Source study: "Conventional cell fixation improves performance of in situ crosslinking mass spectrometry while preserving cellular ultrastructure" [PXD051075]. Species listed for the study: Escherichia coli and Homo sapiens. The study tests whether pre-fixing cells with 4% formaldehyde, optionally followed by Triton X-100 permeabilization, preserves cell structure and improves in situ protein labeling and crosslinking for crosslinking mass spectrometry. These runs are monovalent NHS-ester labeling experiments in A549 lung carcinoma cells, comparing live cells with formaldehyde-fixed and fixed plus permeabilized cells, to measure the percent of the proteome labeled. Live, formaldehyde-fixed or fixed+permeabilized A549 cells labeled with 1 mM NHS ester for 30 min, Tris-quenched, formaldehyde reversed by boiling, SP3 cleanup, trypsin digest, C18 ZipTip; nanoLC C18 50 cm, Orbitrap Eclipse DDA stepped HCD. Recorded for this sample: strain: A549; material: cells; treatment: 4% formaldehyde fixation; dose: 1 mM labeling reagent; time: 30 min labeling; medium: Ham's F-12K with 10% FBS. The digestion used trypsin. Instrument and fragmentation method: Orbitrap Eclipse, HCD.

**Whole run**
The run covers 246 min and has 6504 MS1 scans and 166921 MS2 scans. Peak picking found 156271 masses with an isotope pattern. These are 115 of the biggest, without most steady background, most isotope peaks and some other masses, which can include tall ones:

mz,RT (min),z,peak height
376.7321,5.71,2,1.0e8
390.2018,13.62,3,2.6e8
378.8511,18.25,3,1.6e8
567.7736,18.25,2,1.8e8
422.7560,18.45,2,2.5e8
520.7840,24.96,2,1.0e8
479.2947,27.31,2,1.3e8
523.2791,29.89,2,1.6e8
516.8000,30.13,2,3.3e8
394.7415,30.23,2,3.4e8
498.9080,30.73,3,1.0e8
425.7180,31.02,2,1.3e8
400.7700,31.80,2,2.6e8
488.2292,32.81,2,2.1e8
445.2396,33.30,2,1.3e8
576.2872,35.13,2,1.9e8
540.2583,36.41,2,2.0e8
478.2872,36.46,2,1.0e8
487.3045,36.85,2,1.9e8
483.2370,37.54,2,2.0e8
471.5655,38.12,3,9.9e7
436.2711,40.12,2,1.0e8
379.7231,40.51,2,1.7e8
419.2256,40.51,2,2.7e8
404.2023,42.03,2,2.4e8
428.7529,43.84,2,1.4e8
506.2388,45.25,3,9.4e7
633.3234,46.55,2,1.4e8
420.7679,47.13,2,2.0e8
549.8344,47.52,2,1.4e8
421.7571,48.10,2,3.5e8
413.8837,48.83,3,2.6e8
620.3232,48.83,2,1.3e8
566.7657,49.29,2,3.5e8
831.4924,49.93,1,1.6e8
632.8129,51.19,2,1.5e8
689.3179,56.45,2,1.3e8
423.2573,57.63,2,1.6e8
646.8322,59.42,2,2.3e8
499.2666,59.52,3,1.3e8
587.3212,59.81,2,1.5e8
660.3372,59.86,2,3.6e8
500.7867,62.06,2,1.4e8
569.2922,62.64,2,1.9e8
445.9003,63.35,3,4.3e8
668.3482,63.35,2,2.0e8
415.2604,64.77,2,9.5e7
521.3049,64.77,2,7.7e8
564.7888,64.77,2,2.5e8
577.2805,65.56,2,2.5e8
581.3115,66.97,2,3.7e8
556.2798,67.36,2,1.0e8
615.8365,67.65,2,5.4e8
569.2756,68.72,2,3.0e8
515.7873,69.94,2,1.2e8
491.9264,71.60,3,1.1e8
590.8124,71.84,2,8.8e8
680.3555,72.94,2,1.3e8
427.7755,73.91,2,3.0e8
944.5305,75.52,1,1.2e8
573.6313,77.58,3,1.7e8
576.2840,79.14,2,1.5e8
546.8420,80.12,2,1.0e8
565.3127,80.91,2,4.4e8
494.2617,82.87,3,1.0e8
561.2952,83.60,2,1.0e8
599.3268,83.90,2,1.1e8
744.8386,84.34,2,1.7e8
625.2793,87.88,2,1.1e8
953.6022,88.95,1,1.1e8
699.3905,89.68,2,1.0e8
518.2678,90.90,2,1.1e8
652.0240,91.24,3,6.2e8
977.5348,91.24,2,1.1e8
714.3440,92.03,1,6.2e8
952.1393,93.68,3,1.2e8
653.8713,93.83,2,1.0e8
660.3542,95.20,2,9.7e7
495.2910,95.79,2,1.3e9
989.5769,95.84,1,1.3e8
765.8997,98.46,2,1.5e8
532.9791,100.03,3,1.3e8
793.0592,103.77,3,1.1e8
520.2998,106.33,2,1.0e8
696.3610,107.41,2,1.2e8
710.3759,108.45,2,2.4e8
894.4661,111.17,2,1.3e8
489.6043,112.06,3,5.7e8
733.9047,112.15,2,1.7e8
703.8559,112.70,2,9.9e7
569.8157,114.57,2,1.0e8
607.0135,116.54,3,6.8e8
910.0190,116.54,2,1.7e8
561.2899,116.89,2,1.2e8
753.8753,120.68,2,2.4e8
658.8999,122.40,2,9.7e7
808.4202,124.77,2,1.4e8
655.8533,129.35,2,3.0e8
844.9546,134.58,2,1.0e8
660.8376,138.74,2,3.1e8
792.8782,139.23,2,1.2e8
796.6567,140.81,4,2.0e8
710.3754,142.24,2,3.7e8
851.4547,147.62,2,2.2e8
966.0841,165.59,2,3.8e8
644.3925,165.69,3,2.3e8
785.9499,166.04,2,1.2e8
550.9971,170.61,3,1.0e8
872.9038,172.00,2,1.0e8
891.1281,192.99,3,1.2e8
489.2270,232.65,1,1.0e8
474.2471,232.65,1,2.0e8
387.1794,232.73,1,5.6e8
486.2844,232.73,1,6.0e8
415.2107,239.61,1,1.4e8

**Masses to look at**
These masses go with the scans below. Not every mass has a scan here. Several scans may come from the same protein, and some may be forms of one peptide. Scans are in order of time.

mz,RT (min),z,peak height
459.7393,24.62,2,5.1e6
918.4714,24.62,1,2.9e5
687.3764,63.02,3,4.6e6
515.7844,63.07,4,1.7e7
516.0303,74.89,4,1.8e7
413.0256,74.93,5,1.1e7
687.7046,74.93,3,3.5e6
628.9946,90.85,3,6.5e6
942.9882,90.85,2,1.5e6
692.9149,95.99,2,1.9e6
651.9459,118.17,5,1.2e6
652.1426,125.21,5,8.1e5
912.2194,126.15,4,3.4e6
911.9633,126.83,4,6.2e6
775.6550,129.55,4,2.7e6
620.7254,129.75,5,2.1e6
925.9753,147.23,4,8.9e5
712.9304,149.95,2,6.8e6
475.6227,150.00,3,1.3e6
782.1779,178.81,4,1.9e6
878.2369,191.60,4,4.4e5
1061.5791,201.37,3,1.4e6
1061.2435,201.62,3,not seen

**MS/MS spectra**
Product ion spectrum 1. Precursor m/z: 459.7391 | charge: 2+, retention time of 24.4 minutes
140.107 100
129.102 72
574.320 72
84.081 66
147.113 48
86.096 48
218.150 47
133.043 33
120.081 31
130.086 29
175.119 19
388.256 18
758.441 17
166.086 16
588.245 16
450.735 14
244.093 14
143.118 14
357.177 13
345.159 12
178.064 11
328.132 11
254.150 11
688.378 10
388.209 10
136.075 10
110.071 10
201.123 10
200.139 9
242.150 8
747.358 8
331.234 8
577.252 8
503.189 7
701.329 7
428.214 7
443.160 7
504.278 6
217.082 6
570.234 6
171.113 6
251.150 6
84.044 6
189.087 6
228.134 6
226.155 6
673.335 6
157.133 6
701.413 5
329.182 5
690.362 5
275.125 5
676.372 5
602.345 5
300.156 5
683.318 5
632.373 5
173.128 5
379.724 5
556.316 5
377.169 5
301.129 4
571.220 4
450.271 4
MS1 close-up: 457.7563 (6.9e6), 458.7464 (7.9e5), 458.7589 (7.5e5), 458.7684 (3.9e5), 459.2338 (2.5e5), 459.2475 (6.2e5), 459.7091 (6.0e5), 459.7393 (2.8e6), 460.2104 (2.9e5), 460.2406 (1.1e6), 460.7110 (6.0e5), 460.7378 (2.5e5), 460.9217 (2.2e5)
Explained peaks: 147.113 [y1], 218.150 [y2], 331.234 [y3], 388.256 [y4], 574.320 [y6], 758.441 [y7], 379.724 [y7²⁺], 345.159 [b2], 588.245 [b5], 701.329 [b6], 129.102 [y1-H2O], 130.086 [y1-NH3], 200.139 [y2-H2O], 201.123 [y2-NH3], 328.132 [b2-NH3], 443.160 [b3-NH3], 570.234 [b5-H2O], 571.220 [b5-NH3], 683.318 [b6-H2O], 133.043 [a1], 673.335 [a6], 450.735 [parent-H2O²⁺], 143.118 [internal-GL-CO], 171.113 [internal-GL], 242.150 [internal-AGL], 244.093 [internal-DAG], 300.156 [internal-K(+56.03)D], 357.177 [internal-DAGL], 428.214 [internal-K(+56.03)DAG], 84.081 [imm. K-NH3], 86.096 [imm. L/I]
Matches:
1. C(+57.02)K(+56.03)DAGLAK: 90%

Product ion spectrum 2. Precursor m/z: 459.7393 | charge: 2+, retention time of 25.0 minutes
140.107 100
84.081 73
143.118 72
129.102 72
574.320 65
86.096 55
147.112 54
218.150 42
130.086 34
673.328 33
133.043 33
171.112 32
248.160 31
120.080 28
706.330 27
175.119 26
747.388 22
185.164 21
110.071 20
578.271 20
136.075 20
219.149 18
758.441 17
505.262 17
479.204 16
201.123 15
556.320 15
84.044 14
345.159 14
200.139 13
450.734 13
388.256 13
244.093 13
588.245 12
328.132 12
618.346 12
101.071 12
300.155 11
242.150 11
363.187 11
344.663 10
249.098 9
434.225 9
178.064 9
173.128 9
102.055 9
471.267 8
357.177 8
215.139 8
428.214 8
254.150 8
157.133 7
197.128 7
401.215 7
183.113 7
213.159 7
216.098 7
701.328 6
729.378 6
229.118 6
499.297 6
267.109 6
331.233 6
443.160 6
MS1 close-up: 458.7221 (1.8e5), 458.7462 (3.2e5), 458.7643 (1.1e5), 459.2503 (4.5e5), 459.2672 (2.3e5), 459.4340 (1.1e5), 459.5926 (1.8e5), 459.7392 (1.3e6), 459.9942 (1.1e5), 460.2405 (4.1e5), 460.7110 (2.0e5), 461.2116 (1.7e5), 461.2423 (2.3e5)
Same precursor as scan 1. Shared peaks include scan 1's b5, b6, y1, y2, y3, y4, y6 and y7.
Explained peaks: 147.112 [y1], 218.150 [y2], 331.233 [y3], 388.256 [y4], 574.320 [y6], 758.441 [y7], 345.159 [b2], 588.245 [b5], 701.328 [b6], 129.102 [y1-H2O], 130.086 [y1-NH3], 200.139 [y2-H2O], 201.123 [y2-NH3], 328.132 [b2-NH3], 443.160 [b3-NH3], 133.043 [a1], 450.734 [parent-H2O²⁺], 242.150 [internal-AGL], 244.093 [internal-DAG], 357.177 [internal-DAGL], 428.214 [internal-K(+56.03)DAG], 84.081 [imm. K-NH3], 86.096 [imm. L/I]
Matches:
1. C(+57.02)K(+56.03)DAGLAK: 90%

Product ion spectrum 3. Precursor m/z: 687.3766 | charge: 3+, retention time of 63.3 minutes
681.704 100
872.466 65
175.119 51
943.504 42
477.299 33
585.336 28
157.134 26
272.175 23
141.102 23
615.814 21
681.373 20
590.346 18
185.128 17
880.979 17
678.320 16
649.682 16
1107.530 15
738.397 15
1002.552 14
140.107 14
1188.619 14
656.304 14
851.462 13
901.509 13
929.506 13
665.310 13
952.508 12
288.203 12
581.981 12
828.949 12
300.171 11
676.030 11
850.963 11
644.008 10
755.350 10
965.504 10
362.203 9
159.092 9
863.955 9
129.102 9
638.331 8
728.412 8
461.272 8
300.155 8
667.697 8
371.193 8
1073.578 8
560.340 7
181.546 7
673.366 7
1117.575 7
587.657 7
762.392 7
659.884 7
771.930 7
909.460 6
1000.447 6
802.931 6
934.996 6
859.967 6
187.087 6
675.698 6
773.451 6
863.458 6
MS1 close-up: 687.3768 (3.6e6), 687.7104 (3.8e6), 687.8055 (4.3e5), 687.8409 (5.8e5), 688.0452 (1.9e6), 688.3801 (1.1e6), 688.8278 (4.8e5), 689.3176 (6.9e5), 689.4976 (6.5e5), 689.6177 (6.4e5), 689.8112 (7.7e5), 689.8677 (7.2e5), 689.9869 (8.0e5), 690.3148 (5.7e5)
Explained peaks: 175.119 [y1], 585.336 [y5], 477.299 [y8²⁺], 590.346 [y10²⁺], 880.979 [y15²⁺], 587.657 [y15³⁺], 649.682 [y16³⁺], 300.171 [b2], 1107.530 [b9], 738.397 [b12²⁺], 943.504 [b16²⁺], 659.884 [y11-NH3²⁺], 728.412 [y12-NH3²⁺], 771.930 [y13-NH3²⁺], 828.949 [y14-NH3²⁺], 872.466 [y15-NH3²⁺], 965.504 [y16-NH3²⁺], 934.996 [b16-NH3²⁺], 272.175 [a2], 681.373 [parent-H2O³⁺], 681.704 [parent-NH3³⁺], 157.134 [internal-AL-CO], 185.128 [internal-AL], 159.092 [imm. W]
Matches:
1. LWSNSHRPELVRPALER: 90%

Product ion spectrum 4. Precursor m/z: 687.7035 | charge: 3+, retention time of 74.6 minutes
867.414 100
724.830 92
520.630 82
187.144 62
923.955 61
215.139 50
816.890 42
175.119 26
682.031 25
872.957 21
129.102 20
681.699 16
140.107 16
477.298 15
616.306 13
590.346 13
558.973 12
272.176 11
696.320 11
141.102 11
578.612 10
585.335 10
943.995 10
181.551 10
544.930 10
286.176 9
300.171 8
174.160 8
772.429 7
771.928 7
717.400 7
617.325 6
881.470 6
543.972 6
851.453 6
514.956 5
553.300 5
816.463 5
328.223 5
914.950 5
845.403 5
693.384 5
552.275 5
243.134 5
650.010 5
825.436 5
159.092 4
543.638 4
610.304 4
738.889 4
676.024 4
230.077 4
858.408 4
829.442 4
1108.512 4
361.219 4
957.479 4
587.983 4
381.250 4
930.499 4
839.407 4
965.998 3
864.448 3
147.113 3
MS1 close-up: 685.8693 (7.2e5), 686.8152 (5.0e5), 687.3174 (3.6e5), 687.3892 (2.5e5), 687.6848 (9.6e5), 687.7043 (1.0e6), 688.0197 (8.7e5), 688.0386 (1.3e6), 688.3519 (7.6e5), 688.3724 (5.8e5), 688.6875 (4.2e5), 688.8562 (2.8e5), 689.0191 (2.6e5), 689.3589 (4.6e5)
Against scan 3, the neutral mass is about 0.98 Da heavier. The peaks in common include that scan's b2, y1, y5, y8²⁺ and y10²⁺. Moved by the same mass, divided by the ion's charge: scan 3's b9 to 1108.512, b12²⁺ to 738.889, b16²⁺ to 943.995, y15²⁺ to 881.470, y15³⁺ to 587.983.
Explained peaks: 175.119 [y1], 585.335 [y5], 477.298 [y8²⁺], 590.346 [y10²⁺], 558.973 [y14³⁺], 881.470 [y15²⁺], 587.983 [y15³⁺], 650.010 [y16³⁺], 300.171 [b2], 1108.512 [b9], 738.889 [b12²⁺], 943.995 [b16²⁺], 771.928 [y13-NH3²⁺], 829.442 [y14-NH3²⁺], 872.957 [y15-NH3²⁺], 965.998 [y16-NH3²⁺], 272.176 [a2], 681.699 [parent-H2O³⁺], 682.031 [parent-NH3³⁺], 159.092 [imm. W], 772.429 [y13-NH3²⁺ M+1]
Matches:
1. LWSN(+0.98)SHRPELVRPALER: 55%

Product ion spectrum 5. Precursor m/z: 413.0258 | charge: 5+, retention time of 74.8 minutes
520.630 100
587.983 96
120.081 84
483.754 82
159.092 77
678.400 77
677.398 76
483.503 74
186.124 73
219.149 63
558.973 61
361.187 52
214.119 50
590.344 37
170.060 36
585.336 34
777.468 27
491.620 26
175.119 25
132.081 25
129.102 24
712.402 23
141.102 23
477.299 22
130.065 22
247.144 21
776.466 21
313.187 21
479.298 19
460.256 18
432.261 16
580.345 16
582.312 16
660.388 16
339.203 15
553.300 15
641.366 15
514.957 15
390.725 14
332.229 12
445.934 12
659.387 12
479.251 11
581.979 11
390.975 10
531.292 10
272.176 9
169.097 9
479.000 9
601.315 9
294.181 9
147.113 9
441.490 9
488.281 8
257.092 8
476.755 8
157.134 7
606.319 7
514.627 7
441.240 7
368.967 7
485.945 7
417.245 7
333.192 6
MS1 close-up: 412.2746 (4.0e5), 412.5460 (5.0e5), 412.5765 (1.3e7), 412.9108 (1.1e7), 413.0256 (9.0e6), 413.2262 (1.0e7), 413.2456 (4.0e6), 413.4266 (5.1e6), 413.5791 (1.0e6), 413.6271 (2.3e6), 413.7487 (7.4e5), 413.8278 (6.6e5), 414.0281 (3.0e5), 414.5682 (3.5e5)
Against scan 3, this peptide measures about 0.98 Da heavier. Recurring here: scan 3's y1, y5, y8²⁺ and y10²⁺. Moved by the same mass, divided by the ion's charge: that scan's y15³⁺ to 587.983.
Explained peaks: 175.119 [y1], 417.245 [y3], 488.281 [y4], 585.336 [y5], 477.299 [y8²⁺], 590.344 [y10²⁺], 445.934 [y11³⁺], 491.620 [y12³⁺], 520.630 [y13³⁺], 558.973 [y14³⁺], 587.983 [y15³⁺], 659.387 [y11-H2O²⁺], 272.176 [a2], 159.092 [imm. W]
Matches:
1. LWSN(+0.98)SHRPELVRPALER: 85%

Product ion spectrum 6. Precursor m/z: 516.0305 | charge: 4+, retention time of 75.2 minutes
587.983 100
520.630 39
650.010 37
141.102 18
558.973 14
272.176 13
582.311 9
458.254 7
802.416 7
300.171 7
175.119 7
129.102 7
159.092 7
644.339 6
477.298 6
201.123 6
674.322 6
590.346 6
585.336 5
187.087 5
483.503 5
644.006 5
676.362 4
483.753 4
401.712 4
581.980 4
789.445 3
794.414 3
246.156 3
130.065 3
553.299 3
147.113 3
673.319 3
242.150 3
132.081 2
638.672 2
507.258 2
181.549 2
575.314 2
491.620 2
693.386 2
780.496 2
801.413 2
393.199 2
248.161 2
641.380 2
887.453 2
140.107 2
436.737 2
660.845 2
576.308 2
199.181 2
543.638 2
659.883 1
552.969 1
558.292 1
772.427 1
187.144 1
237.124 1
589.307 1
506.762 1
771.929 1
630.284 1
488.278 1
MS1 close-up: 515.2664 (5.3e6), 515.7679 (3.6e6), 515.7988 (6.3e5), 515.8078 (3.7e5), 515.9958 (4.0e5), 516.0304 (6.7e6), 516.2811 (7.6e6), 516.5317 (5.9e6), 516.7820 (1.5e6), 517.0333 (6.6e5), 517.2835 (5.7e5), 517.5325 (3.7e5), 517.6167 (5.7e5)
Same neutral mass as scan 5, at another charge and at about the same time. The peaks in common include scan 5's y4, y5, y8²⁺, y10²⁺, y12³⁺, y13³⁺, y14³⁺ and y15³⁺.
Explained peaks: 175.119 [y1], 488.278 [y4], 585.336 [y5], 477.298 [y8²⁺], 590.346 [y10²⁺], 491.620 [y12³⁺], 520.630 [y13³⁺], 558.973 [y14³⁺], 587.983 [y15³⁺], 650.010 [y16³⁺], 300.171 [b2], 660.845 [b11²⁺], 659.883 [y11-NH3²⁺], 771.929 [y13-NH3²⁺], 272.176 [a2], 159.092 [imm. W], 772.427 [y13-NH3²⁺ M+1]
Matches:
1. LWSN(+0.98)SHRPELVRPALER: 90%

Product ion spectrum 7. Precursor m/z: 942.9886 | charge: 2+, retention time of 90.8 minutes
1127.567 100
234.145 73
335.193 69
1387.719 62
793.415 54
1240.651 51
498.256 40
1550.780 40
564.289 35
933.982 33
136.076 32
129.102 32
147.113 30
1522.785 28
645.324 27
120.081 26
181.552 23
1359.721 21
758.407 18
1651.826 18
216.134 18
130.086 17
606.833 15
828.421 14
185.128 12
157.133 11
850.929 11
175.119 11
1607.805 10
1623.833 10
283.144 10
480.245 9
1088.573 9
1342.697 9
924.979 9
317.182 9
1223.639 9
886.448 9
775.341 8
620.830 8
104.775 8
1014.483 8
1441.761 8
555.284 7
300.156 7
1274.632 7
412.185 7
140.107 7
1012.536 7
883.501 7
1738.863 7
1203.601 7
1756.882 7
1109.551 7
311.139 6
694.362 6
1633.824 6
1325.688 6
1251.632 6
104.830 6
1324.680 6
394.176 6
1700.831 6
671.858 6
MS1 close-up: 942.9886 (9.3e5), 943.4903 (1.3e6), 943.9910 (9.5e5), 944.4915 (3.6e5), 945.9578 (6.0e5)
Explained peaks: 147.113 [y1], 234.145 [y2], 335.193 [y3], 498.256 [y4], 645.324 [y5], 758.407 [y6], 1342.697 [y10], 671.858 [y10²⁺], 1441.761 [y11], 793.415 [y13²⁺], 850.929 [y14²⁺], 886.448 [y15²⁺], 185.128 [b2], 300.156 [b3], 883.501 [b8], 1012.536 [b9], 1127.567 [b10], 564.289 [b10²⁺], 1240.651 [b11], 620.830 [b11²⁺], 1387.719 [b12], 694.362 [b12²⁺], 1550.780 [b13], 1651.826 [b14], 1738.863 [b15], 129.102 [y1-H2O], 130.086 [y1-NH3], 216.134 [y2-H2O], 317.182 [y3-H2O], 480.245 [y4-H2O], 1324.680 [y10-H2O], 1109.551 [b10-H2O], 555.284 [b10-H2O²⁺], 1633.824 [b14-H2O], 157.133 [a2], 1359.721 [a12], 1522.785 [a13], 1623.833 [a14], 933.982 [parent-H2O²⁺], 283.144 [internal-FY-CO], 311.139 [internal-FY], 394.176 [internal-FYT-H2O], 412.185 [internal-FYT], 120.081 [imm. F], 136.076 [imm. Y], 1325.688 [y10-H2O M+1]
Matches:
1. IADGSVK(+56.03)REDIFYTSK: 90%

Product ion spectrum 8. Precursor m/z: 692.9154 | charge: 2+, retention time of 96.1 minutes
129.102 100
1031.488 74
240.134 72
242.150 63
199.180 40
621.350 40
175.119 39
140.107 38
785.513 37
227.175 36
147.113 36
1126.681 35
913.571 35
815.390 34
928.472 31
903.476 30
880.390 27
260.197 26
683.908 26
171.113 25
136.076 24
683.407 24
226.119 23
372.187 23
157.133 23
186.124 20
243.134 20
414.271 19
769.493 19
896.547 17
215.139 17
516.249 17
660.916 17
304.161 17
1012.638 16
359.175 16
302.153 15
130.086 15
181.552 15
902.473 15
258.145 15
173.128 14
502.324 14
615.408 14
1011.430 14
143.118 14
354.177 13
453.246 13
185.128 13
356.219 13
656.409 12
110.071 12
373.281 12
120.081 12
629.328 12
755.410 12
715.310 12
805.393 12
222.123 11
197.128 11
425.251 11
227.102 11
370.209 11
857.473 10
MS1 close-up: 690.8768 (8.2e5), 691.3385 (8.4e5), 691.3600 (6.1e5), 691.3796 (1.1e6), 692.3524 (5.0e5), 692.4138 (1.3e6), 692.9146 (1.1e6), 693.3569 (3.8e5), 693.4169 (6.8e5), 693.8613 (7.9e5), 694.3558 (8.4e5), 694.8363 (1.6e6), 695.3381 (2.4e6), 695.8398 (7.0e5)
Explained peaks: 147.113 [y1], 260.197 [y2], 414.271 [y4], 656.409 [y6], 769.493 [y7], 227.175 [b2], 356.219 [b3], 129.102 [y1-H2O], 130.086 [y1-NH3], 199.180 [a2], 660.916 [parent-CH4SO²⁺], 683.908 [parent-H2O²⁺]
Matches:
1. LLEM(+15.99)ILNKPGLK: 95%
Likely co-fragmented peptide: EKNVQGIIEILK (2+), giving 258.145 [b2], 372.187 [b3], 373.281 [y3], 502.324 [y4], 615.408 [y5], 785.513 [y7], 913.571 [y8], 1012.638 [y9], 1126.681 [y10]

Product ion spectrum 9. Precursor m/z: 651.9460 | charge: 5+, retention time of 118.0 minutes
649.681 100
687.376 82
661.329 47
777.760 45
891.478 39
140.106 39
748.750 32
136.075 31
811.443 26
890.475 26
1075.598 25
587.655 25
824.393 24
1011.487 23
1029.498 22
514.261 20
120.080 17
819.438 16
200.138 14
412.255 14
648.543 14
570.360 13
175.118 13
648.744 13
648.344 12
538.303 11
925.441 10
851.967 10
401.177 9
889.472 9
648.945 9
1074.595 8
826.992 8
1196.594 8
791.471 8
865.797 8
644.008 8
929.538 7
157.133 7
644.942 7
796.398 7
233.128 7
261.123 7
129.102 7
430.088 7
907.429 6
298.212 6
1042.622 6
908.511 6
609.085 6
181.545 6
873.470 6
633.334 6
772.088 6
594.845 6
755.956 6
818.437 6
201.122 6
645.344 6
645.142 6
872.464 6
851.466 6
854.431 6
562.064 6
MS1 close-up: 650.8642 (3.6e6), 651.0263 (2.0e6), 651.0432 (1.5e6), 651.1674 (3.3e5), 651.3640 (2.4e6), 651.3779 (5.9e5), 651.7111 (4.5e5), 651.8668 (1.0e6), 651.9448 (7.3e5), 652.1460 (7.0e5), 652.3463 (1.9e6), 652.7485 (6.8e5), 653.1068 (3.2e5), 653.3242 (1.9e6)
Explained peaks: 175.118 [y1], 587.655 [y15³⁺], 649.681 [y16³⁺], 687.376 [y17³⁺], 748.750 [y18³⁺], 777.760 [y19³⁺], 811.443 [y20³⁺], 865.797 [y21³⁺], 401.177 [b3], 514.261 [b4], 661.329 [b5], 824.393 [b6], 925.441 [b7], 1196.594 [b9], 872.464 [y15-NH3²⁺], 907.429 [b7-H2O], 633.334 [a5], 796.398 [a6], 648.344 [parent-H2O⁵⁺], 648.543 [parent-NH3⁵⁺], 298.212 [internal-K(+56.03)L], 120.080 [imm. F], 136.075 [imm. Y], 648.744 [parent-NH3⁵⁺ M+1], 648.945 [parent-NH3⁵⁺ M+2]
Matches:
1. REDIFYTSK(+56.03)LWSNSHRPELVRPALER: 40%

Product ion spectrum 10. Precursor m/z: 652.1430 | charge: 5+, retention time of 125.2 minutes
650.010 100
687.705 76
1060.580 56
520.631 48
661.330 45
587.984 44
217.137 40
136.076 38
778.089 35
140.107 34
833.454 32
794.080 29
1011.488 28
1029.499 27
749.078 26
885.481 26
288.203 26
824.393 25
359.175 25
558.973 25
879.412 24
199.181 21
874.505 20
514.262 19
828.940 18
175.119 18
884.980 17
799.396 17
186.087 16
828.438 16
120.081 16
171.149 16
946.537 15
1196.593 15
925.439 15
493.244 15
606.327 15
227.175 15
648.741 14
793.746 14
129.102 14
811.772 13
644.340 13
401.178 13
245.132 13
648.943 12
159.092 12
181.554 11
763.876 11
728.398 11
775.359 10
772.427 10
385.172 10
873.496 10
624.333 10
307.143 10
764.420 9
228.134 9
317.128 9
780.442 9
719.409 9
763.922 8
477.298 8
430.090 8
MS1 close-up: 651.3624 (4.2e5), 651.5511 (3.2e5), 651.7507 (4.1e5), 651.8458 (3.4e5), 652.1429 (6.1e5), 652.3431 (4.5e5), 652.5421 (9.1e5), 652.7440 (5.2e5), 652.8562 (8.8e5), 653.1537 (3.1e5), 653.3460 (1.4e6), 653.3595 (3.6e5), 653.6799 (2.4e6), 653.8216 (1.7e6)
Explained peaks: 175.119 [y1], 477.298 [y8²⁺], 780.442 [y13²⁺], 520.631 [y13³⁺], 558.973 [y14³⁺], 587.984 [y15³⁺], 650.010 [y16³⁺], 687.705 [y17³⁺], 749.078 [y18³⁺], 778.089 [y19³⁺], 811.772 [y20³⁺], 401.178 [b3], 514.262 [b4], 661.330 [b5], 824.393 [b6], 925.439 [b7], 1196.593 [b9], 648.741 [parent-NH3⁵⁺], 120.081 [imm. F], 136.076 [imm. Y], 159.092 [imm. W], 648.943 [parent-NH3⁵⁺ M+1]
Matches:
1. REDIFYTSK(+56.03)LWSN(+0.98)SHRPELVRPALER: 40%

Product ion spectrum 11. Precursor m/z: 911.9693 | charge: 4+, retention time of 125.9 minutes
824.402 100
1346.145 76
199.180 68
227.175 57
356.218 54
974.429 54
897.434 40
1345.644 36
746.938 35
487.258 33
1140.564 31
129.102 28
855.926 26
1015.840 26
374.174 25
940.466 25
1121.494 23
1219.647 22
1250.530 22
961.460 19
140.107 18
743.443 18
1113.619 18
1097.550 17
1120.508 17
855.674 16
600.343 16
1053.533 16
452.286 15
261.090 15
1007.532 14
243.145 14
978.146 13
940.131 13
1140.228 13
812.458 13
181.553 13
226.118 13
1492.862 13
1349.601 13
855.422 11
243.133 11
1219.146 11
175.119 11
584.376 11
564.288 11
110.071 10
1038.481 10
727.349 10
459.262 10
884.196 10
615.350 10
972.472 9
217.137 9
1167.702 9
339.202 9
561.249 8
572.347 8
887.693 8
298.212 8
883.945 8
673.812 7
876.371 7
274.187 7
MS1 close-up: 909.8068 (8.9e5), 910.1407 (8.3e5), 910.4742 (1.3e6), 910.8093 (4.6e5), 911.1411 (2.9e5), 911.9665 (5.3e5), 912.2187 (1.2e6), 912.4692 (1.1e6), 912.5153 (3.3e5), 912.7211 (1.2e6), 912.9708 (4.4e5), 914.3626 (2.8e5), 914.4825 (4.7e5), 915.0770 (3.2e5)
Explained peaks: 175.119 [y1], 564.288 [y4], 727.349 [y5], 824.402 [y6], 961.460 [y7], 1121.494 [y8], 561.249 [y8²⁺], 1250.530 [y9], 1349.601 [y10], 876.371 [y13²⁺], 974.429 [y15²⁺], 1038.481 [y16²⁺], 1345.644 [y21²⁺], 897.434 [y21³⁺], 940.131 [y22³⁺], 978.146 [y23³⁺], 1015.840 [y24³⁺], 1053.533 [y25³⁺], 1140.228 [y27³⁺], 855.422 [y27⁴⁺], 227.175 [b2], 356.218 [b3], 487.258 [b4], 600.343 [b5], 199.180 [a2], 459.262 [a4], 572.347 [a5], 243.133 [internal-LE], 243.145 [internal-NK], 261.090 [internal-EM], 298.212 [internal-LK(+56.03)], 374.174 [internal-LEM], 452.286 [internal-PGLK(+56.03)], 615.350 [internal-PGLK(+56.03)Y], 743.443 [internal-PGLK(+56.03)YK], 110.071 [imm. H], 855.674 [y27⁴⁺ M+1], 855.926 [y27⁴⁺ M+2], 940.466 [y22³⁺ M+1], 1140.564 [y27³⁺ M+1], 1346.145 [y21²⁺ M+1]
Matches:
1. LLEMILNKPGLK(+56.03)YKPVC(+57.02)NQVEC(+57.02)HPYFNQR: 75%
2. LLEMILNKPGLKYK(+56.03)PVC(+57.02)NQVEC(+57.02)HPYFNQR: 5%
The site of the modification is ambiguous.

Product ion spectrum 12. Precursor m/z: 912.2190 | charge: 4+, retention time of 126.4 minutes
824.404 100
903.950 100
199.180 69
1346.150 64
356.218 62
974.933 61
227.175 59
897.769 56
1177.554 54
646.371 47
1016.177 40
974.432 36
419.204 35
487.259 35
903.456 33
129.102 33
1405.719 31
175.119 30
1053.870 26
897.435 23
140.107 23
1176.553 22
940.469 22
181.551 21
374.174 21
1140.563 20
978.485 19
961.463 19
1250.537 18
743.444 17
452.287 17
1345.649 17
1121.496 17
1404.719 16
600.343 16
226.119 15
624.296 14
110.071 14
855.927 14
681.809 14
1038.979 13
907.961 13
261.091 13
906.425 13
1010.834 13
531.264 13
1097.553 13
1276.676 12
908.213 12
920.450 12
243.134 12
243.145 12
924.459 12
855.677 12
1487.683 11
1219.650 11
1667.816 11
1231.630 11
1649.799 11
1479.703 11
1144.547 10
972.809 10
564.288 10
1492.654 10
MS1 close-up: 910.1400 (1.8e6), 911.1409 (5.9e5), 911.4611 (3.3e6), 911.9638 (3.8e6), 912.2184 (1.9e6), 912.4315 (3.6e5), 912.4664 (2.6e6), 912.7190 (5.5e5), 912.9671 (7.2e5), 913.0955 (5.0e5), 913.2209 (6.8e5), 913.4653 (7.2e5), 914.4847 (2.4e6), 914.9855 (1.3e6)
Explained peaks: 175.119 [y1], 564.288 [y4], 824.404 [y6], 961.463 [y7], 1121.496 [y8], 1250.537 [y9], 974.432 [y15²⁺], 1346.150 [y21²⁺], 897.769 [y21³⁺], 940.469 [y22³⁺], 978.485 [y23³⁺], 1016.177 [y24³⁺], 1053.870 [y25³⁺], 1097.553 [y26³⁺], 1140.563 [y27³⁺], 855.677 [y27⁴⁺], 227.175 [b2], 356.218 [b3], 487.259 [b4], 600.343 [b5], 199.180 [a2], 907.961 [parent-NH3⁴⁺], 243.134 [internal-LE], 243.145 [internal-NK], 261.091 [internal-EM], 374.174 [internal-LEM], 110.071 [imm. H], 855.927 [y27⁴⁺ M+1], 908.213 [parent-NH3⁴⁺ M+1], 974.933 [y15²⁺ M+1]
Matches:
1. LLEMILNKPGLKYK(+57.02)PVC(+57.02)NQVEC(+57.02)HPYFNQR: 35%
2. LLEMILNKPGLK(+57.02)YKPVC(+57.02)NQVEC(+57.02)HPYFNQR: 35%
The site of the modification is ambiguous.

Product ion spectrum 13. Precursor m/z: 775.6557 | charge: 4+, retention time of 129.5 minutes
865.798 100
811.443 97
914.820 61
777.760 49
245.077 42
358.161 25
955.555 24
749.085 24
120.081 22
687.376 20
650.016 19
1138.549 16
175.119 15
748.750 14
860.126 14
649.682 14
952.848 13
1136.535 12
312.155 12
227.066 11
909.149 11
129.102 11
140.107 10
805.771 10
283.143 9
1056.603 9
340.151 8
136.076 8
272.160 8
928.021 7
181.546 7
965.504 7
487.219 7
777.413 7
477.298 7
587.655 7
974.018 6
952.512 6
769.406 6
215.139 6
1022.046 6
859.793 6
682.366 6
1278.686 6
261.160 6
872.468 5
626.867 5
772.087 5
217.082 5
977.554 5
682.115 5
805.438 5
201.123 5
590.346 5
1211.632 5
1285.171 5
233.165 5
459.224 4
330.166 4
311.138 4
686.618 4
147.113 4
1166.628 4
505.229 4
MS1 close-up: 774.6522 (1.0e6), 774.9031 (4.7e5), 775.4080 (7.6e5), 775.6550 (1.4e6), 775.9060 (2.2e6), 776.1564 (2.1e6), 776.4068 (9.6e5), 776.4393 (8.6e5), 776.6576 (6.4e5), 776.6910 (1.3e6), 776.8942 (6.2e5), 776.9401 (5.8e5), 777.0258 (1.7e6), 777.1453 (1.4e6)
Relative to scan 3, this peptide measures about 1039.49 Da heavier. Recurring here: that scan's y1, y8²⁺, y10²⁺, y15³⁺ and y16³⁺.
Explained peaks: 175.119 [y1], 477.298 [y8²⁺], 590.346 [y10²⁺], 587.655 [y15³⁺], 974.018 [y16²⁺], 649.682 [y16³⁺], 687.376 [y17³⁺], 748.750 [y18³⁺], 777.760 [y19³⁺], 811.443 [y20³⁺], 865.798 [y21³⁺], 914.820 [y22³⁺], 952.512 [y23³⁺], 245.077 [b2], 358.161 [b3], 505.229 [b4], 872.468 [y15-NH3²⁺], 965.504 [y16-NH3²⁺], 1022.046 [y17-NH3²⁺], 227.066 [b2-H2O], 340.151 [b3-H2O], 487.219 [b4-H2O], 217.082 [a2], 330.166 [a3], 233.165 [internal-IF-CO], 261.160 [internal-IF], 272.160 [internal-SK(+56.03)], 283.143 [internal-FY-CO], 311.138 [internal-FY], 120.081 [imm. F], 136.076 [imm. Y], 650.016 [y16³⁺ M+1], 749.085 [y18³⁺ M+1], 952.848 [y23³⁺ M+1]
Matches:
1. EDIFYTSK(+56.03)LWSNSHRPELVRPALER: 80%

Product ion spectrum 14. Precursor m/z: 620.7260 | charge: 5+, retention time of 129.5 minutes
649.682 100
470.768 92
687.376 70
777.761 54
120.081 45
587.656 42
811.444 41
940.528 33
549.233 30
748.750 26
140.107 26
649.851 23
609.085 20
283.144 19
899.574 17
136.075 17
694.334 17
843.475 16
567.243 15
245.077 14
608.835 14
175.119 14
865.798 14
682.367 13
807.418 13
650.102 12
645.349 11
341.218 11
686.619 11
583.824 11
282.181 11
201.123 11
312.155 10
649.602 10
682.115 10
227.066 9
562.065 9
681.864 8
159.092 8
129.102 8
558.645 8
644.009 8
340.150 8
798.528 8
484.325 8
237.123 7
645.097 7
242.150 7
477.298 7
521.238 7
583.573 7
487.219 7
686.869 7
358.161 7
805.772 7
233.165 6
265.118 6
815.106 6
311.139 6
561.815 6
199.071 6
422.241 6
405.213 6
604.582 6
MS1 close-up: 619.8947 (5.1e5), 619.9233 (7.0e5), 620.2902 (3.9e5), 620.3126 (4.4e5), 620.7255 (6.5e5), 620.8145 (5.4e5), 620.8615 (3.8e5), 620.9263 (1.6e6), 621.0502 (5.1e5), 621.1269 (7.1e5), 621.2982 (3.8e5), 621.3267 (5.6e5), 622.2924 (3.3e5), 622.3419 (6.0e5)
Compared with scan 3, this peptide measures about 1039.49 Da heavier. Recurring here: scan 3's y1, y8²⁺, y15³⁺ and y16³⁺.
Explained peaks: 175.119 [y1], 477.298 [y8²⁺], 558.645 [y14³⁺], 587.656 [y15³⁺], 649.682 [y16³⁺], 687.376 [y17³⁺], 748.750 [y18³⁺], 777.761 [y19³⁺], 811.444 [y20³⁺], 865.798 [y21³⁺], 245.077 [b2], 358.161 [b3], 227.066 [b2-H2O], 340.150 [b3-H2O], 487.219 [b4-H2O], 237.123 [internal-YT-CO], 265.118 [internal-YT], 282.181 [internal-PAL], 283.144 [internal-FY-CO], 311.139 [internal-FY], 120.081 [imm. F], 136.075 [imm. Y], 159.092 [imm. W]
Matches:
1. EDIFYTSK(+56.03)LWSNSHRPELVRPALER: 70%

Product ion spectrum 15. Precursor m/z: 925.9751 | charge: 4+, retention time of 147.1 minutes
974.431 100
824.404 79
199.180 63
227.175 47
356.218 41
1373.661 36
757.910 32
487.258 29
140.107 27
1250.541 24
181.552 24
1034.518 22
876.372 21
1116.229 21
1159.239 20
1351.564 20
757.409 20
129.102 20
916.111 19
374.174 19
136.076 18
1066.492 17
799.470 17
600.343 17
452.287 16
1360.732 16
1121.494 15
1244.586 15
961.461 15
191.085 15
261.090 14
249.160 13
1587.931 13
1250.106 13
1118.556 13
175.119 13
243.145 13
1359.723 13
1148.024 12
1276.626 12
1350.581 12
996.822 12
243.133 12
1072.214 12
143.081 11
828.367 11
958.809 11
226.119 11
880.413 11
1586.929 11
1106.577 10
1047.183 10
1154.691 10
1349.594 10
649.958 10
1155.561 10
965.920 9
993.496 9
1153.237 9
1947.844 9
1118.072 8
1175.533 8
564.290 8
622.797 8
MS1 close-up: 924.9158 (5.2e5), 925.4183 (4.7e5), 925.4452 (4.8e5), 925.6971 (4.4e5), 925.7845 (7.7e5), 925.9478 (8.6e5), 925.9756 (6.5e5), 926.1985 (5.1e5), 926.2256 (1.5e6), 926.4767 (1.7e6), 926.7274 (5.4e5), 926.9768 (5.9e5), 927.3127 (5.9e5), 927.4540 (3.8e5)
Explained peaks: 175.119 [y1], 564.290 [y4], 824.404 [y6], 961.461 [y7], 1121.494 [y8], 1250.541 [y9], 1349.594 [y10], 876.372 [y13²⁺], 1947.844 [y15], 974.431 [y15²⁺], 649.958 [y15³⁺], 1066.492 [y16²⁺], 1148.024 [y17²⁺], 1373.661 [y21²⁺], 916.111 [y21³⁺], 958.809 [y22³⁺], 996.822 [y23³⁺], 1034.518 [y24³⁺], 1072.214 [y25³⁺], 227.175 [b2], 356.218 [b3], 487.258 [b4], 600.343 [b5], 965.920 [y15-NH3²⁺], 199.180 [a2], 243.133 [internal-LE], 243.145 [internal-NK], 261.090 [internal-EM], 374.174 [internal-LEM], 452.287 [internal-PGLK(+56.03)], 799.470 [internal-PGLK(+56.03)YK(+56.03)], 136.076 [imm. Y]
Matches:
1. LLEMILNKPGLK(+56.03)YK(+56.03)PVC(+57.02)NQVEC(+57.02)HPYFNQR: 80%

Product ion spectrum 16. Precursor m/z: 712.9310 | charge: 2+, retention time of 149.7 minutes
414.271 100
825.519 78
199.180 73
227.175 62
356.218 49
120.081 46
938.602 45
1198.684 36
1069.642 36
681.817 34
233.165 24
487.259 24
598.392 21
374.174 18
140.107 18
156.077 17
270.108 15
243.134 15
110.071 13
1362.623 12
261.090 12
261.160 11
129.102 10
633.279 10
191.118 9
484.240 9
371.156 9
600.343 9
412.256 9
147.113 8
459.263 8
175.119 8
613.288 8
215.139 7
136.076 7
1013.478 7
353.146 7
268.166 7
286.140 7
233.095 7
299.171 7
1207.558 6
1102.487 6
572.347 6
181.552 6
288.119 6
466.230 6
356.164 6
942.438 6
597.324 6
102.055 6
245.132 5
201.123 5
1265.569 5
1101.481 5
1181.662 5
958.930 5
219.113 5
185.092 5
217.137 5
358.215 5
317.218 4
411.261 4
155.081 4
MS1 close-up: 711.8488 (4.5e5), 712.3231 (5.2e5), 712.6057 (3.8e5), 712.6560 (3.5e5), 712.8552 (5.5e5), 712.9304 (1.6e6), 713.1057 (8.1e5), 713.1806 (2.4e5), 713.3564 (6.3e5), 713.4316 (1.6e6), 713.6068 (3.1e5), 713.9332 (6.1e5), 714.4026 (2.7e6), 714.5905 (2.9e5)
Relative to scan 8, this peptide measures about 40.03 Da heavier. Shared peaks include that scan's b2, b3, y1 and y4.
Explained peaks: 147.113 [y1], 317.218 [y3], 414.271 [y4], 598.392 [y5], 825.519 [y7], 938.602 [y8], 1069.642 [y9], 1198.684 [y10], 227.175 [b2], 356.218 [b3], 487.259 [b4], 600.343 [b5], 129.102 [y1-H2O], 1181.662 [y10-NH3], 199.180 [a2], 459.263 [a4], 572.347 [a5], 155.081 [internal-PG], 215.139 [internal-LE-CO], 217.137 [internal-MI-CO], 233.095 [internal-EM-CO], 243.134 [internal-LE], 245.132 [internal-MI], 261.090 [internal-EM], 268.166 [internal-PGL], 299.171 [internal-NK(+56.03)], 356.164 [internal-LEM-H2O], 358.215 [internal-MIL], 374.174 [internal-LEM], 412.256 [internal-LNK(+56.03)], 102.055 [imm. E]
Matches:
1. LLEMILNK(+56.03)PGLK: 90%

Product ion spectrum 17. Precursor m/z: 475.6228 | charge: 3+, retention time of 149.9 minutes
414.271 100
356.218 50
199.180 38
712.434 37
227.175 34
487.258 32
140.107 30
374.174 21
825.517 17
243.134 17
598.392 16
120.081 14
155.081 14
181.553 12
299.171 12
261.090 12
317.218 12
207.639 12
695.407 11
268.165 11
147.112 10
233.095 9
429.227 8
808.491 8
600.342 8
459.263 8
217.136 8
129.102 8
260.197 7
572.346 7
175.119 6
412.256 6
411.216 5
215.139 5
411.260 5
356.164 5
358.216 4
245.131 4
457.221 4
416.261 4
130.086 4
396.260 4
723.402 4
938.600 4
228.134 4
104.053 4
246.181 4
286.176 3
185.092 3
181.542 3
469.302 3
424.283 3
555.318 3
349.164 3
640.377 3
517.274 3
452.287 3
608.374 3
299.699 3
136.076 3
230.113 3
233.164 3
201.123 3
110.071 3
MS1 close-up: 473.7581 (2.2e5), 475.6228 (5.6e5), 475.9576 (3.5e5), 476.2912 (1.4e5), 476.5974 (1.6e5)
The same neutral mass as scan 16, in a different charge state and at about the same time. Shared peaks include scan 16's b4, b5, y1, y3, y4, y5, y7 and y8.
Explained peaks: 147.112 [y1], 260.197 [y2], 317.218 [y3], 414.271 [y4], 207.639 [y4²⁺], 598.392 [y5], 299.699 [y5²⁺], 712.434 [y6], 825.517 [y7], 938.600 [y8], 227.175 [b2], 356.218 [b3], 487.258 [b4], 600.342 [b5], 129.102 [y1-H2O], 130.086 [y1-NH3], 396.260 [y4-H2O], 808.491 [y7-NH3], 199.180 [a2], 459.263 [a4], 572.346 [a5], 155.081 [internal-PG], 215.139 [internal-LE-CO], 217.136 [internal-MI-CO], 228.134 [internal-LN], 233.095 [internal-EM-CO], 243.134 [internal-LE], 245.131 [internal-MI], 261.090 [internal-EM], 268.165 [internal-PGL], 299.171 [internal-NK(+56.03)], 356.164 [internal-LEM-H2O], 358.216 [internal-MIL], 374.174 [internal-LEM], 412.256 [internal-LNK(+56.03)], 452.287 [internal-K(+56.03)PGL], 104.053 [imm. M]
Matches:
1. LLEMILNK(+56.03)PGLK: 90%

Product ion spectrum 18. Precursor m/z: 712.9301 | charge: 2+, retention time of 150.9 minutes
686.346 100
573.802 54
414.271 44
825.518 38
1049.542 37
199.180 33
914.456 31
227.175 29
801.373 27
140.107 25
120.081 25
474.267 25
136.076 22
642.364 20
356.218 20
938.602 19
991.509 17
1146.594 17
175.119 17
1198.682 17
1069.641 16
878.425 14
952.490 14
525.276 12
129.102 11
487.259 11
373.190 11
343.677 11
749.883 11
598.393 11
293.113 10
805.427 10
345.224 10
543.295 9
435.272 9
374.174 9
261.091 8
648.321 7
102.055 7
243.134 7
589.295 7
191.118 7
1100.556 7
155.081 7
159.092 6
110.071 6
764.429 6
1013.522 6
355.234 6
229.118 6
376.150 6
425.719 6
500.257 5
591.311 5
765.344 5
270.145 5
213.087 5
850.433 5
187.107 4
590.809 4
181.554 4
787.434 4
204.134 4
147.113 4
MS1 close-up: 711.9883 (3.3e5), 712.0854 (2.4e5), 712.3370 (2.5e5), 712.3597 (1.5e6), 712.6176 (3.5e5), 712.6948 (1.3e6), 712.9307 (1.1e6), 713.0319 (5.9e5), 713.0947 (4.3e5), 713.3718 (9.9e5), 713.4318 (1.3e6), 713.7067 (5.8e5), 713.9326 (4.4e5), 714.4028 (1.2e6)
Same neutral mass as scan 17, at another charge. Recurring here: scan 17's b2, b3, b4, y1, y4, y5, y7 and y8.
Explained peaks: 147.113 [y1], 414.271 [y4], 598.393 [y5], 825.518 [y7], 938.602 [y8], 1069.641 [y9], 1198.682 [y10], 227.175 [b2], 356.218 [b3], 487.259 [b4], 129.102 [y1-H2O], 199.180 [a2], 374.174 [internal-LEM], 102.055 [imm. E]
Matches:
1. LLEMILNK(+56.03)PGLK: 90%

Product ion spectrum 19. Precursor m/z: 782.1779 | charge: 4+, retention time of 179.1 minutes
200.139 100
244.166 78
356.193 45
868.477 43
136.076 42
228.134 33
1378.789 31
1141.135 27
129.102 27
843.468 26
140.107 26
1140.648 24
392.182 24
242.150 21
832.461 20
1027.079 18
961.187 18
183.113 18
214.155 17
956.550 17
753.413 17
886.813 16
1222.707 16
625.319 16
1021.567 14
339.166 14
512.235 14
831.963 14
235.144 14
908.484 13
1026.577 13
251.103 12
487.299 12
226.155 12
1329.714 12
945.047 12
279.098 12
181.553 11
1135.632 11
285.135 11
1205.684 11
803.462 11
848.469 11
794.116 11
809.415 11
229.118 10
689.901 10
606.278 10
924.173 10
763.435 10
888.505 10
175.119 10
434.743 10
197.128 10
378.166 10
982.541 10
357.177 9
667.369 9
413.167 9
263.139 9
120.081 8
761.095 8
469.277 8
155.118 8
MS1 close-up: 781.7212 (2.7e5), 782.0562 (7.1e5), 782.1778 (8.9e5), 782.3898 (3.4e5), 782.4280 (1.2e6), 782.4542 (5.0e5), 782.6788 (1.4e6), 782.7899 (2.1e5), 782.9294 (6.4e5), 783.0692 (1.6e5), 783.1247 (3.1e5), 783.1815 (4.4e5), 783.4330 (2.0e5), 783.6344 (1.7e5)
Explained peaks: 244.166 [y2], 868.477 [y8], 434.743 [y8²⁺], 1378.789 [y13], 689.901 [y13²⁺], 763.435 [y14²⁺], 831.963 [y15²⁺], 888.505 [y16²⁺], 945.047 [y17²⁺], 1026.577 [y18²⁺], 924.173 [y24³⁺], 228.134 [b2], 356.193 [b3], 469.277 [b4], 753.413 [b19³⁺], 129.102 [y1-H2O], 226.155 [y2-H2O], 339.166 [b3-NH3], 200.139 [a2], 197.128 [internal-PV], 214.155 [internal-LQ-CO], 229.118 [internal-LD], 235.144 [internal-YV-CO], 242.150 [internal-LQ], 251.103 [internal-DY-CO], 263.139 [internal-YV], 279.098 [internal-DY], 285.135 [internal-HF], 357.177 [internal-QLD], 378.166 [internal-DYV], 392.182 [internal-LDY], 413.167 [internal-PGEE], 512.235 [internal-PGEEV], 625.319 [internal-PGEEVI], 120.081 [imm. F], 136.076 [imm. Y], 832.461 [y15²⁺ M+1], 1027.079 [y18²⁺ M+1]
Matches:
1. NLQLDYVDLYLIHFPVSVKPGEEVIPK: 90%

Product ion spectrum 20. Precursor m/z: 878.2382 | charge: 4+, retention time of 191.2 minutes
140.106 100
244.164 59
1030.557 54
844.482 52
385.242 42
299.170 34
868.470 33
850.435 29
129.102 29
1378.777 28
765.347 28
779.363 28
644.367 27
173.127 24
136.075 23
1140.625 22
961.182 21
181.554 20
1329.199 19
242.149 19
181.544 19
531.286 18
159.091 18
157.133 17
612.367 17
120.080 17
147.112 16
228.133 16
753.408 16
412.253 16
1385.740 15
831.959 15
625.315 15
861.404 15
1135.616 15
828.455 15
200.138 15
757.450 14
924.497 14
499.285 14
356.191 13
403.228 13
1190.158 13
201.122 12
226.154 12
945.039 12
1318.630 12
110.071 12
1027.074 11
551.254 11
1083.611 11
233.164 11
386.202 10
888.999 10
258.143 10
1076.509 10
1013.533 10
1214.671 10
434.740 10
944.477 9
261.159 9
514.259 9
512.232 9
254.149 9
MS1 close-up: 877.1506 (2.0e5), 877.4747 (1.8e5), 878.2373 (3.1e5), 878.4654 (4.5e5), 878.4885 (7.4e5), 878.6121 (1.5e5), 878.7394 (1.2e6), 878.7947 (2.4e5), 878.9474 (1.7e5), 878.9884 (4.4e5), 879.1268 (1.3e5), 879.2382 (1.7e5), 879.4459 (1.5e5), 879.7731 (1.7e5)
Explained peaks: 147.112 [y1], 244.164 [y2], 868.470 [y8], 434.740 [y8²⁺], 1378.777 [y13], 831.959 [y15²⁺], 945.039 [y17²⁺], 1140.625 [y20²⁺], 1190.158 [y21²⁺], 1329.199 [y23²⁺], 1385.740 [y24²⁺], 201.122 [b2], 385.242 [b3], 499.285 [b4], 612.367 [b5], 924.497 [b15²⁺], 129.102 [y1-H2O], 226.154 [y2-H2O], 753.408 [y7-H2O], 173.127 [a2], 356.191 [internal-NLQ], 412.253 [internal-LK(+56.03)N], 512.232 [internal-PGEEV], 625.315 [internal-PGEEVI], 110.071 [imm. H], 120.080 [imm. F], 136.075 [imm. Y]
Matches:
1. SLK(+56.03)NLQLDYVDLYLIHFPVSVKPGEEVIPK: 40%

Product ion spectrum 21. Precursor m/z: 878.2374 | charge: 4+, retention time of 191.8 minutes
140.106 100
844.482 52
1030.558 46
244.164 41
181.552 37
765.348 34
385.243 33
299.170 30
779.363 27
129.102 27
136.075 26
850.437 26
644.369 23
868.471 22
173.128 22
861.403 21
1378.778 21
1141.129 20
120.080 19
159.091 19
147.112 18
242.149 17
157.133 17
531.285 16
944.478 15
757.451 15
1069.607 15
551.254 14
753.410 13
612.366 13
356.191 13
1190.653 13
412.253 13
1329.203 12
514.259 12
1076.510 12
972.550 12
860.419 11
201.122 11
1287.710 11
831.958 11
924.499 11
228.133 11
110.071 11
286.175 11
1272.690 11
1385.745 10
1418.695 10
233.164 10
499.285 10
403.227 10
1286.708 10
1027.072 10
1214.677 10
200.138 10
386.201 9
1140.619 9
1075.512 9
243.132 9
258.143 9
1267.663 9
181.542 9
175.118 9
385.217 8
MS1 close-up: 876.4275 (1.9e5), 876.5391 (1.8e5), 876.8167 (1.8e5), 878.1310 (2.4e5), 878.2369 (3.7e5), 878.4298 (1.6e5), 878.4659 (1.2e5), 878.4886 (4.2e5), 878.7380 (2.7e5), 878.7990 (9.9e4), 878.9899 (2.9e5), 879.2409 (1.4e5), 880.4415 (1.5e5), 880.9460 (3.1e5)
Explained peaks: 147.112 [y1], 244.164 [y2], 868.471 [y8], 1378.778 [y13], 831.958 [y15²⁺], 1140.619 [y20²⁺], 1329.203 [y23²⁺], 1385.745 [y24²⁺], 201.122 [b2], 385.243 [b3], 499.285 [b4], 612.366 [b5], 924.499 [b15²⁺], 129.102 [y1-H2O], 753.410 [y7-H2O], 173.128 [a2], 286.175 [internal-VSV], 356.191 [internal-NLQ], 412.253 [internal-LK(+56.03)N], 110.071 [imm. H], 120.080 [imm. F], 136.075 [imm. Y], 1141.129 [y20²⁺ M+1]
Matches:
1. SLK(+56.03)NLQLDYVDLYLIHFPVSVKPGEEVIPK: 40%

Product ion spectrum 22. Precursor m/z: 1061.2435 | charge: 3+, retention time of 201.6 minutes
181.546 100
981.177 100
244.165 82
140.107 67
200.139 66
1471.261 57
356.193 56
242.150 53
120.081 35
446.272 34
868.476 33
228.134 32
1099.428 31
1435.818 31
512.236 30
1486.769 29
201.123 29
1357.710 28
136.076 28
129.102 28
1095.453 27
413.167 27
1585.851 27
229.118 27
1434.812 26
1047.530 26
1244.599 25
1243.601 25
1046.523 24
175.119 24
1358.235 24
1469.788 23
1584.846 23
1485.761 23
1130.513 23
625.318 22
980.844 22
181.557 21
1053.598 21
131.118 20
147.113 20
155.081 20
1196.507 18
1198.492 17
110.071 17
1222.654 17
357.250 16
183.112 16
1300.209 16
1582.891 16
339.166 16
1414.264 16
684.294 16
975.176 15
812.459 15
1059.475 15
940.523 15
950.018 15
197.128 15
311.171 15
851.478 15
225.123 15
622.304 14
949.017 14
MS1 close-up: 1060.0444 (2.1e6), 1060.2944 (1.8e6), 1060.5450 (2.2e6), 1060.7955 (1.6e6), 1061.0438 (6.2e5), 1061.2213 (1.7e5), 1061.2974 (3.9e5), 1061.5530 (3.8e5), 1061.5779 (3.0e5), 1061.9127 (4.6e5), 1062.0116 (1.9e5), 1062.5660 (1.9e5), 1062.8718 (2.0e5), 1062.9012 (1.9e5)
Explained peaks: 147.113 [y1], 244.165 [y2], 357.250 [y3], 868.476 [y8], 1434.812 [y13], 228.134 [b2], 356.193 [b3], 1469.788 [b25²⁺], 129.102 [y1-H2O], 339.166 [b3-NH3], 200.139 [a2], 413.167 [internal-PGEE], 512.236 [internal-PGEEV], 625.318 [internal-PGEEVI], 110.071 [imm. H], 120.081 [imm. F], 136.076 [imm. Y], 1435.818 [y13 M+1]
Matches:
1. NLQLDYVDLYLIHFPVSVK(+56.03)PGEEVIPK: 30%

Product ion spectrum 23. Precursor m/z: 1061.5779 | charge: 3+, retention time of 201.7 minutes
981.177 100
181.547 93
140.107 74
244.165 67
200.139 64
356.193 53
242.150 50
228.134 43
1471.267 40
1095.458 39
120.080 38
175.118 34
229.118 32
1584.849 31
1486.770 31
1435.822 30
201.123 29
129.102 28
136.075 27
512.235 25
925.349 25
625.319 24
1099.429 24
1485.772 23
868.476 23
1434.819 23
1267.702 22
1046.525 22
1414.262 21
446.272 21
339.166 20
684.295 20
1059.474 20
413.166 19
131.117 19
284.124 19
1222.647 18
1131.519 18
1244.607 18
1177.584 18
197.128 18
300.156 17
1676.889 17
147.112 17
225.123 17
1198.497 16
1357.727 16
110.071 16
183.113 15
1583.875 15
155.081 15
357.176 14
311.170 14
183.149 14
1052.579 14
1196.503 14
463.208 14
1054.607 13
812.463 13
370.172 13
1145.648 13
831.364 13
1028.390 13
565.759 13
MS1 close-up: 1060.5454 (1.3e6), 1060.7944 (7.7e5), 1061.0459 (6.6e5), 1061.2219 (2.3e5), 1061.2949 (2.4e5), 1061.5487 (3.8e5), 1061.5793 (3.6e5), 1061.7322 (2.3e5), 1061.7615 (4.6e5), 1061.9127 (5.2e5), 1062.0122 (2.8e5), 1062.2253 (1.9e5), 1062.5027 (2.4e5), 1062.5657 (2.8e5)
Explained peaks: 147.112 [y1], 244.165 [y2], 868.476 [y8], 1434.819 [y13], 228.134 [b2], 356.193 [b3], 129.102 [y1-H2O], 339.166 [b3-NH3], 200.139 [a2], 284.124 [internal-PGE], 357.176 [internal-QLD], 413.166 [internal-PGEE], 512.235 [internal-PGEEV], 625.319 [internal-PGEEVI], 110.071 [imm. H], 120.080 [imm. F], 136.075 [imm. Y], 1435.822 [y13 M+1]
Matches:
1. NLQLDYVDLYLIHFPVSVK(+56.03)PGEEVIPK picked at isotope +1: 40%

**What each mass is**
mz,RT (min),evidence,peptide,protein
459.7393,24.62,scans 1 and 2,C(+57.02)K(+56.03)DAGLAK,AKR1C2 (or a close relative)
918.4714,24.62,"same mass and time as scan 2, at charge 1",C(+57.02)K(+56.03)DAGLAK,AKR1C2 (or a close relative)
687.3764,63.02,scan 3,LWSNSHRPELVRPALER,AKR1C2
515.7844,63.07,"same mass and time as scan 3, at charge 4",LWSNSHRPELVRPALER,AKR1C2
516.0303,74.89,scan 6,LWSN(+0.98)SHRPELVRPALER,AKR1C2
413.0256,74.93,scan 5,LWSN(+0.98)SHRPELVRPALER,AKR1C2
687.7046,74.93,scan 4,LWSN(+0.98)SHRPELVRPALER (uncertain),"AKR1C2, if the peptide is right"
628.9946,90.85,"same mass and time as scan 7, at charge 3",IADGSVK(+56.03)REDIFYTSK,AKR1C2 (or a close relative)
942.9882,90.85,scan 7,IADGSVK(+56.03)REDIFYTSK,AKR1C2 (or a close relative)
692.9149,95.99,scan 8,LLEM(+15.99)ILNKPGLK,AKR1C2
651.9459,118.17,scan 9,REDIFYTSK(+56.03)LWSNSHRPELVRPALER (only a guess),"AKR1C2, if the peptide is right"
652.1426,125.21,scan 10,REDIFYTSK(+56.03)LWSN(+0.98)SHRPELVRPALER (only a guess),"AKR1C2, if the peptide is right"
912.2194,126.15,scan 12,LLEMILNKPGLKYK(+57.02)PVC(+57.02)NQVEC(+57.02)HPYFNQR (only a guess),"AKR1C2, if the peptide is right"
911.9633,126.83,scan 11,LLEMILNKPGLK(+56.03)YKPVC(+57.02)NQVEC(+57.02)HPYFNQR (uncertain),"AKR1C2, if the peptide is right"
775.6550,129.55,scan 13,EDIFYTSK(+56.03)LWSNSHRPELVRPALER (uncertain),"AKR1C2, if the peptide is right"
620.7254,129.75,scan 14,EDIFYTSK(+56.03)LWSNSHRPELVRPALER (uncertain),"AKR1C2, if the peptide is right"
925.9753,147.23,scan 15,LLEMILNKPGLK(+56.03)YK(+56.03)PVC(+57.02)NQVEC(+57.02)HPYFNQR (uncertain),"AKR1C2, if the peptide is right"
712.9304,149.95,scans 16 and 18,LLEMILNK(+56.03)PGLK,AKR1C2
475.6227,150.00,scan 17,LLEMILNK(+56.03)PGLK,AKR1C2
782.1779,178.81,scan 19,NLQLDYVDLYLIHFPVSVKPGEEVIPK,AKR1C2 (or a close relative)
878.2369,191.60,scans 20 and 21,SLK(+56.03)NLQLDYVDLYLIHFPVSVKPGEEVIPK (only a guess),"AKR1C2 (or a close relative), if the peptide is right"
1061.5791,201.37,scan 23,NLQLDYVDLYLIHFPVSVK(+56.03)PGEEVIPK picked at isotope +1 (only a guess),"AKR1C2 (or a close relative), if the peptide is right"
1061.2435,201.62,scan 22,NLQLDYVDLYLIHFPVSVK(+56.03)PGEEVIPK (only a guess),"AKR1C2 (or a close relative), if the peptide is right"

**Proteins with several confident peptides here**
- Scans 1, 2, 3, 5, 6, 7, 8, 16, 17, 18 and 19: 5 peptides of Aldo-keto reductase family 1 member C2 (AKR1C2, P52895). These scans cover residues 69-101, 105-131, 154-161 and 172-183 of its 323 residues. 3 of the peptides could also come from a close relative. Scans 4, 9, 10, 11, 12, 13, 14, 15, 20, 21, 22 and 23 may belong here too.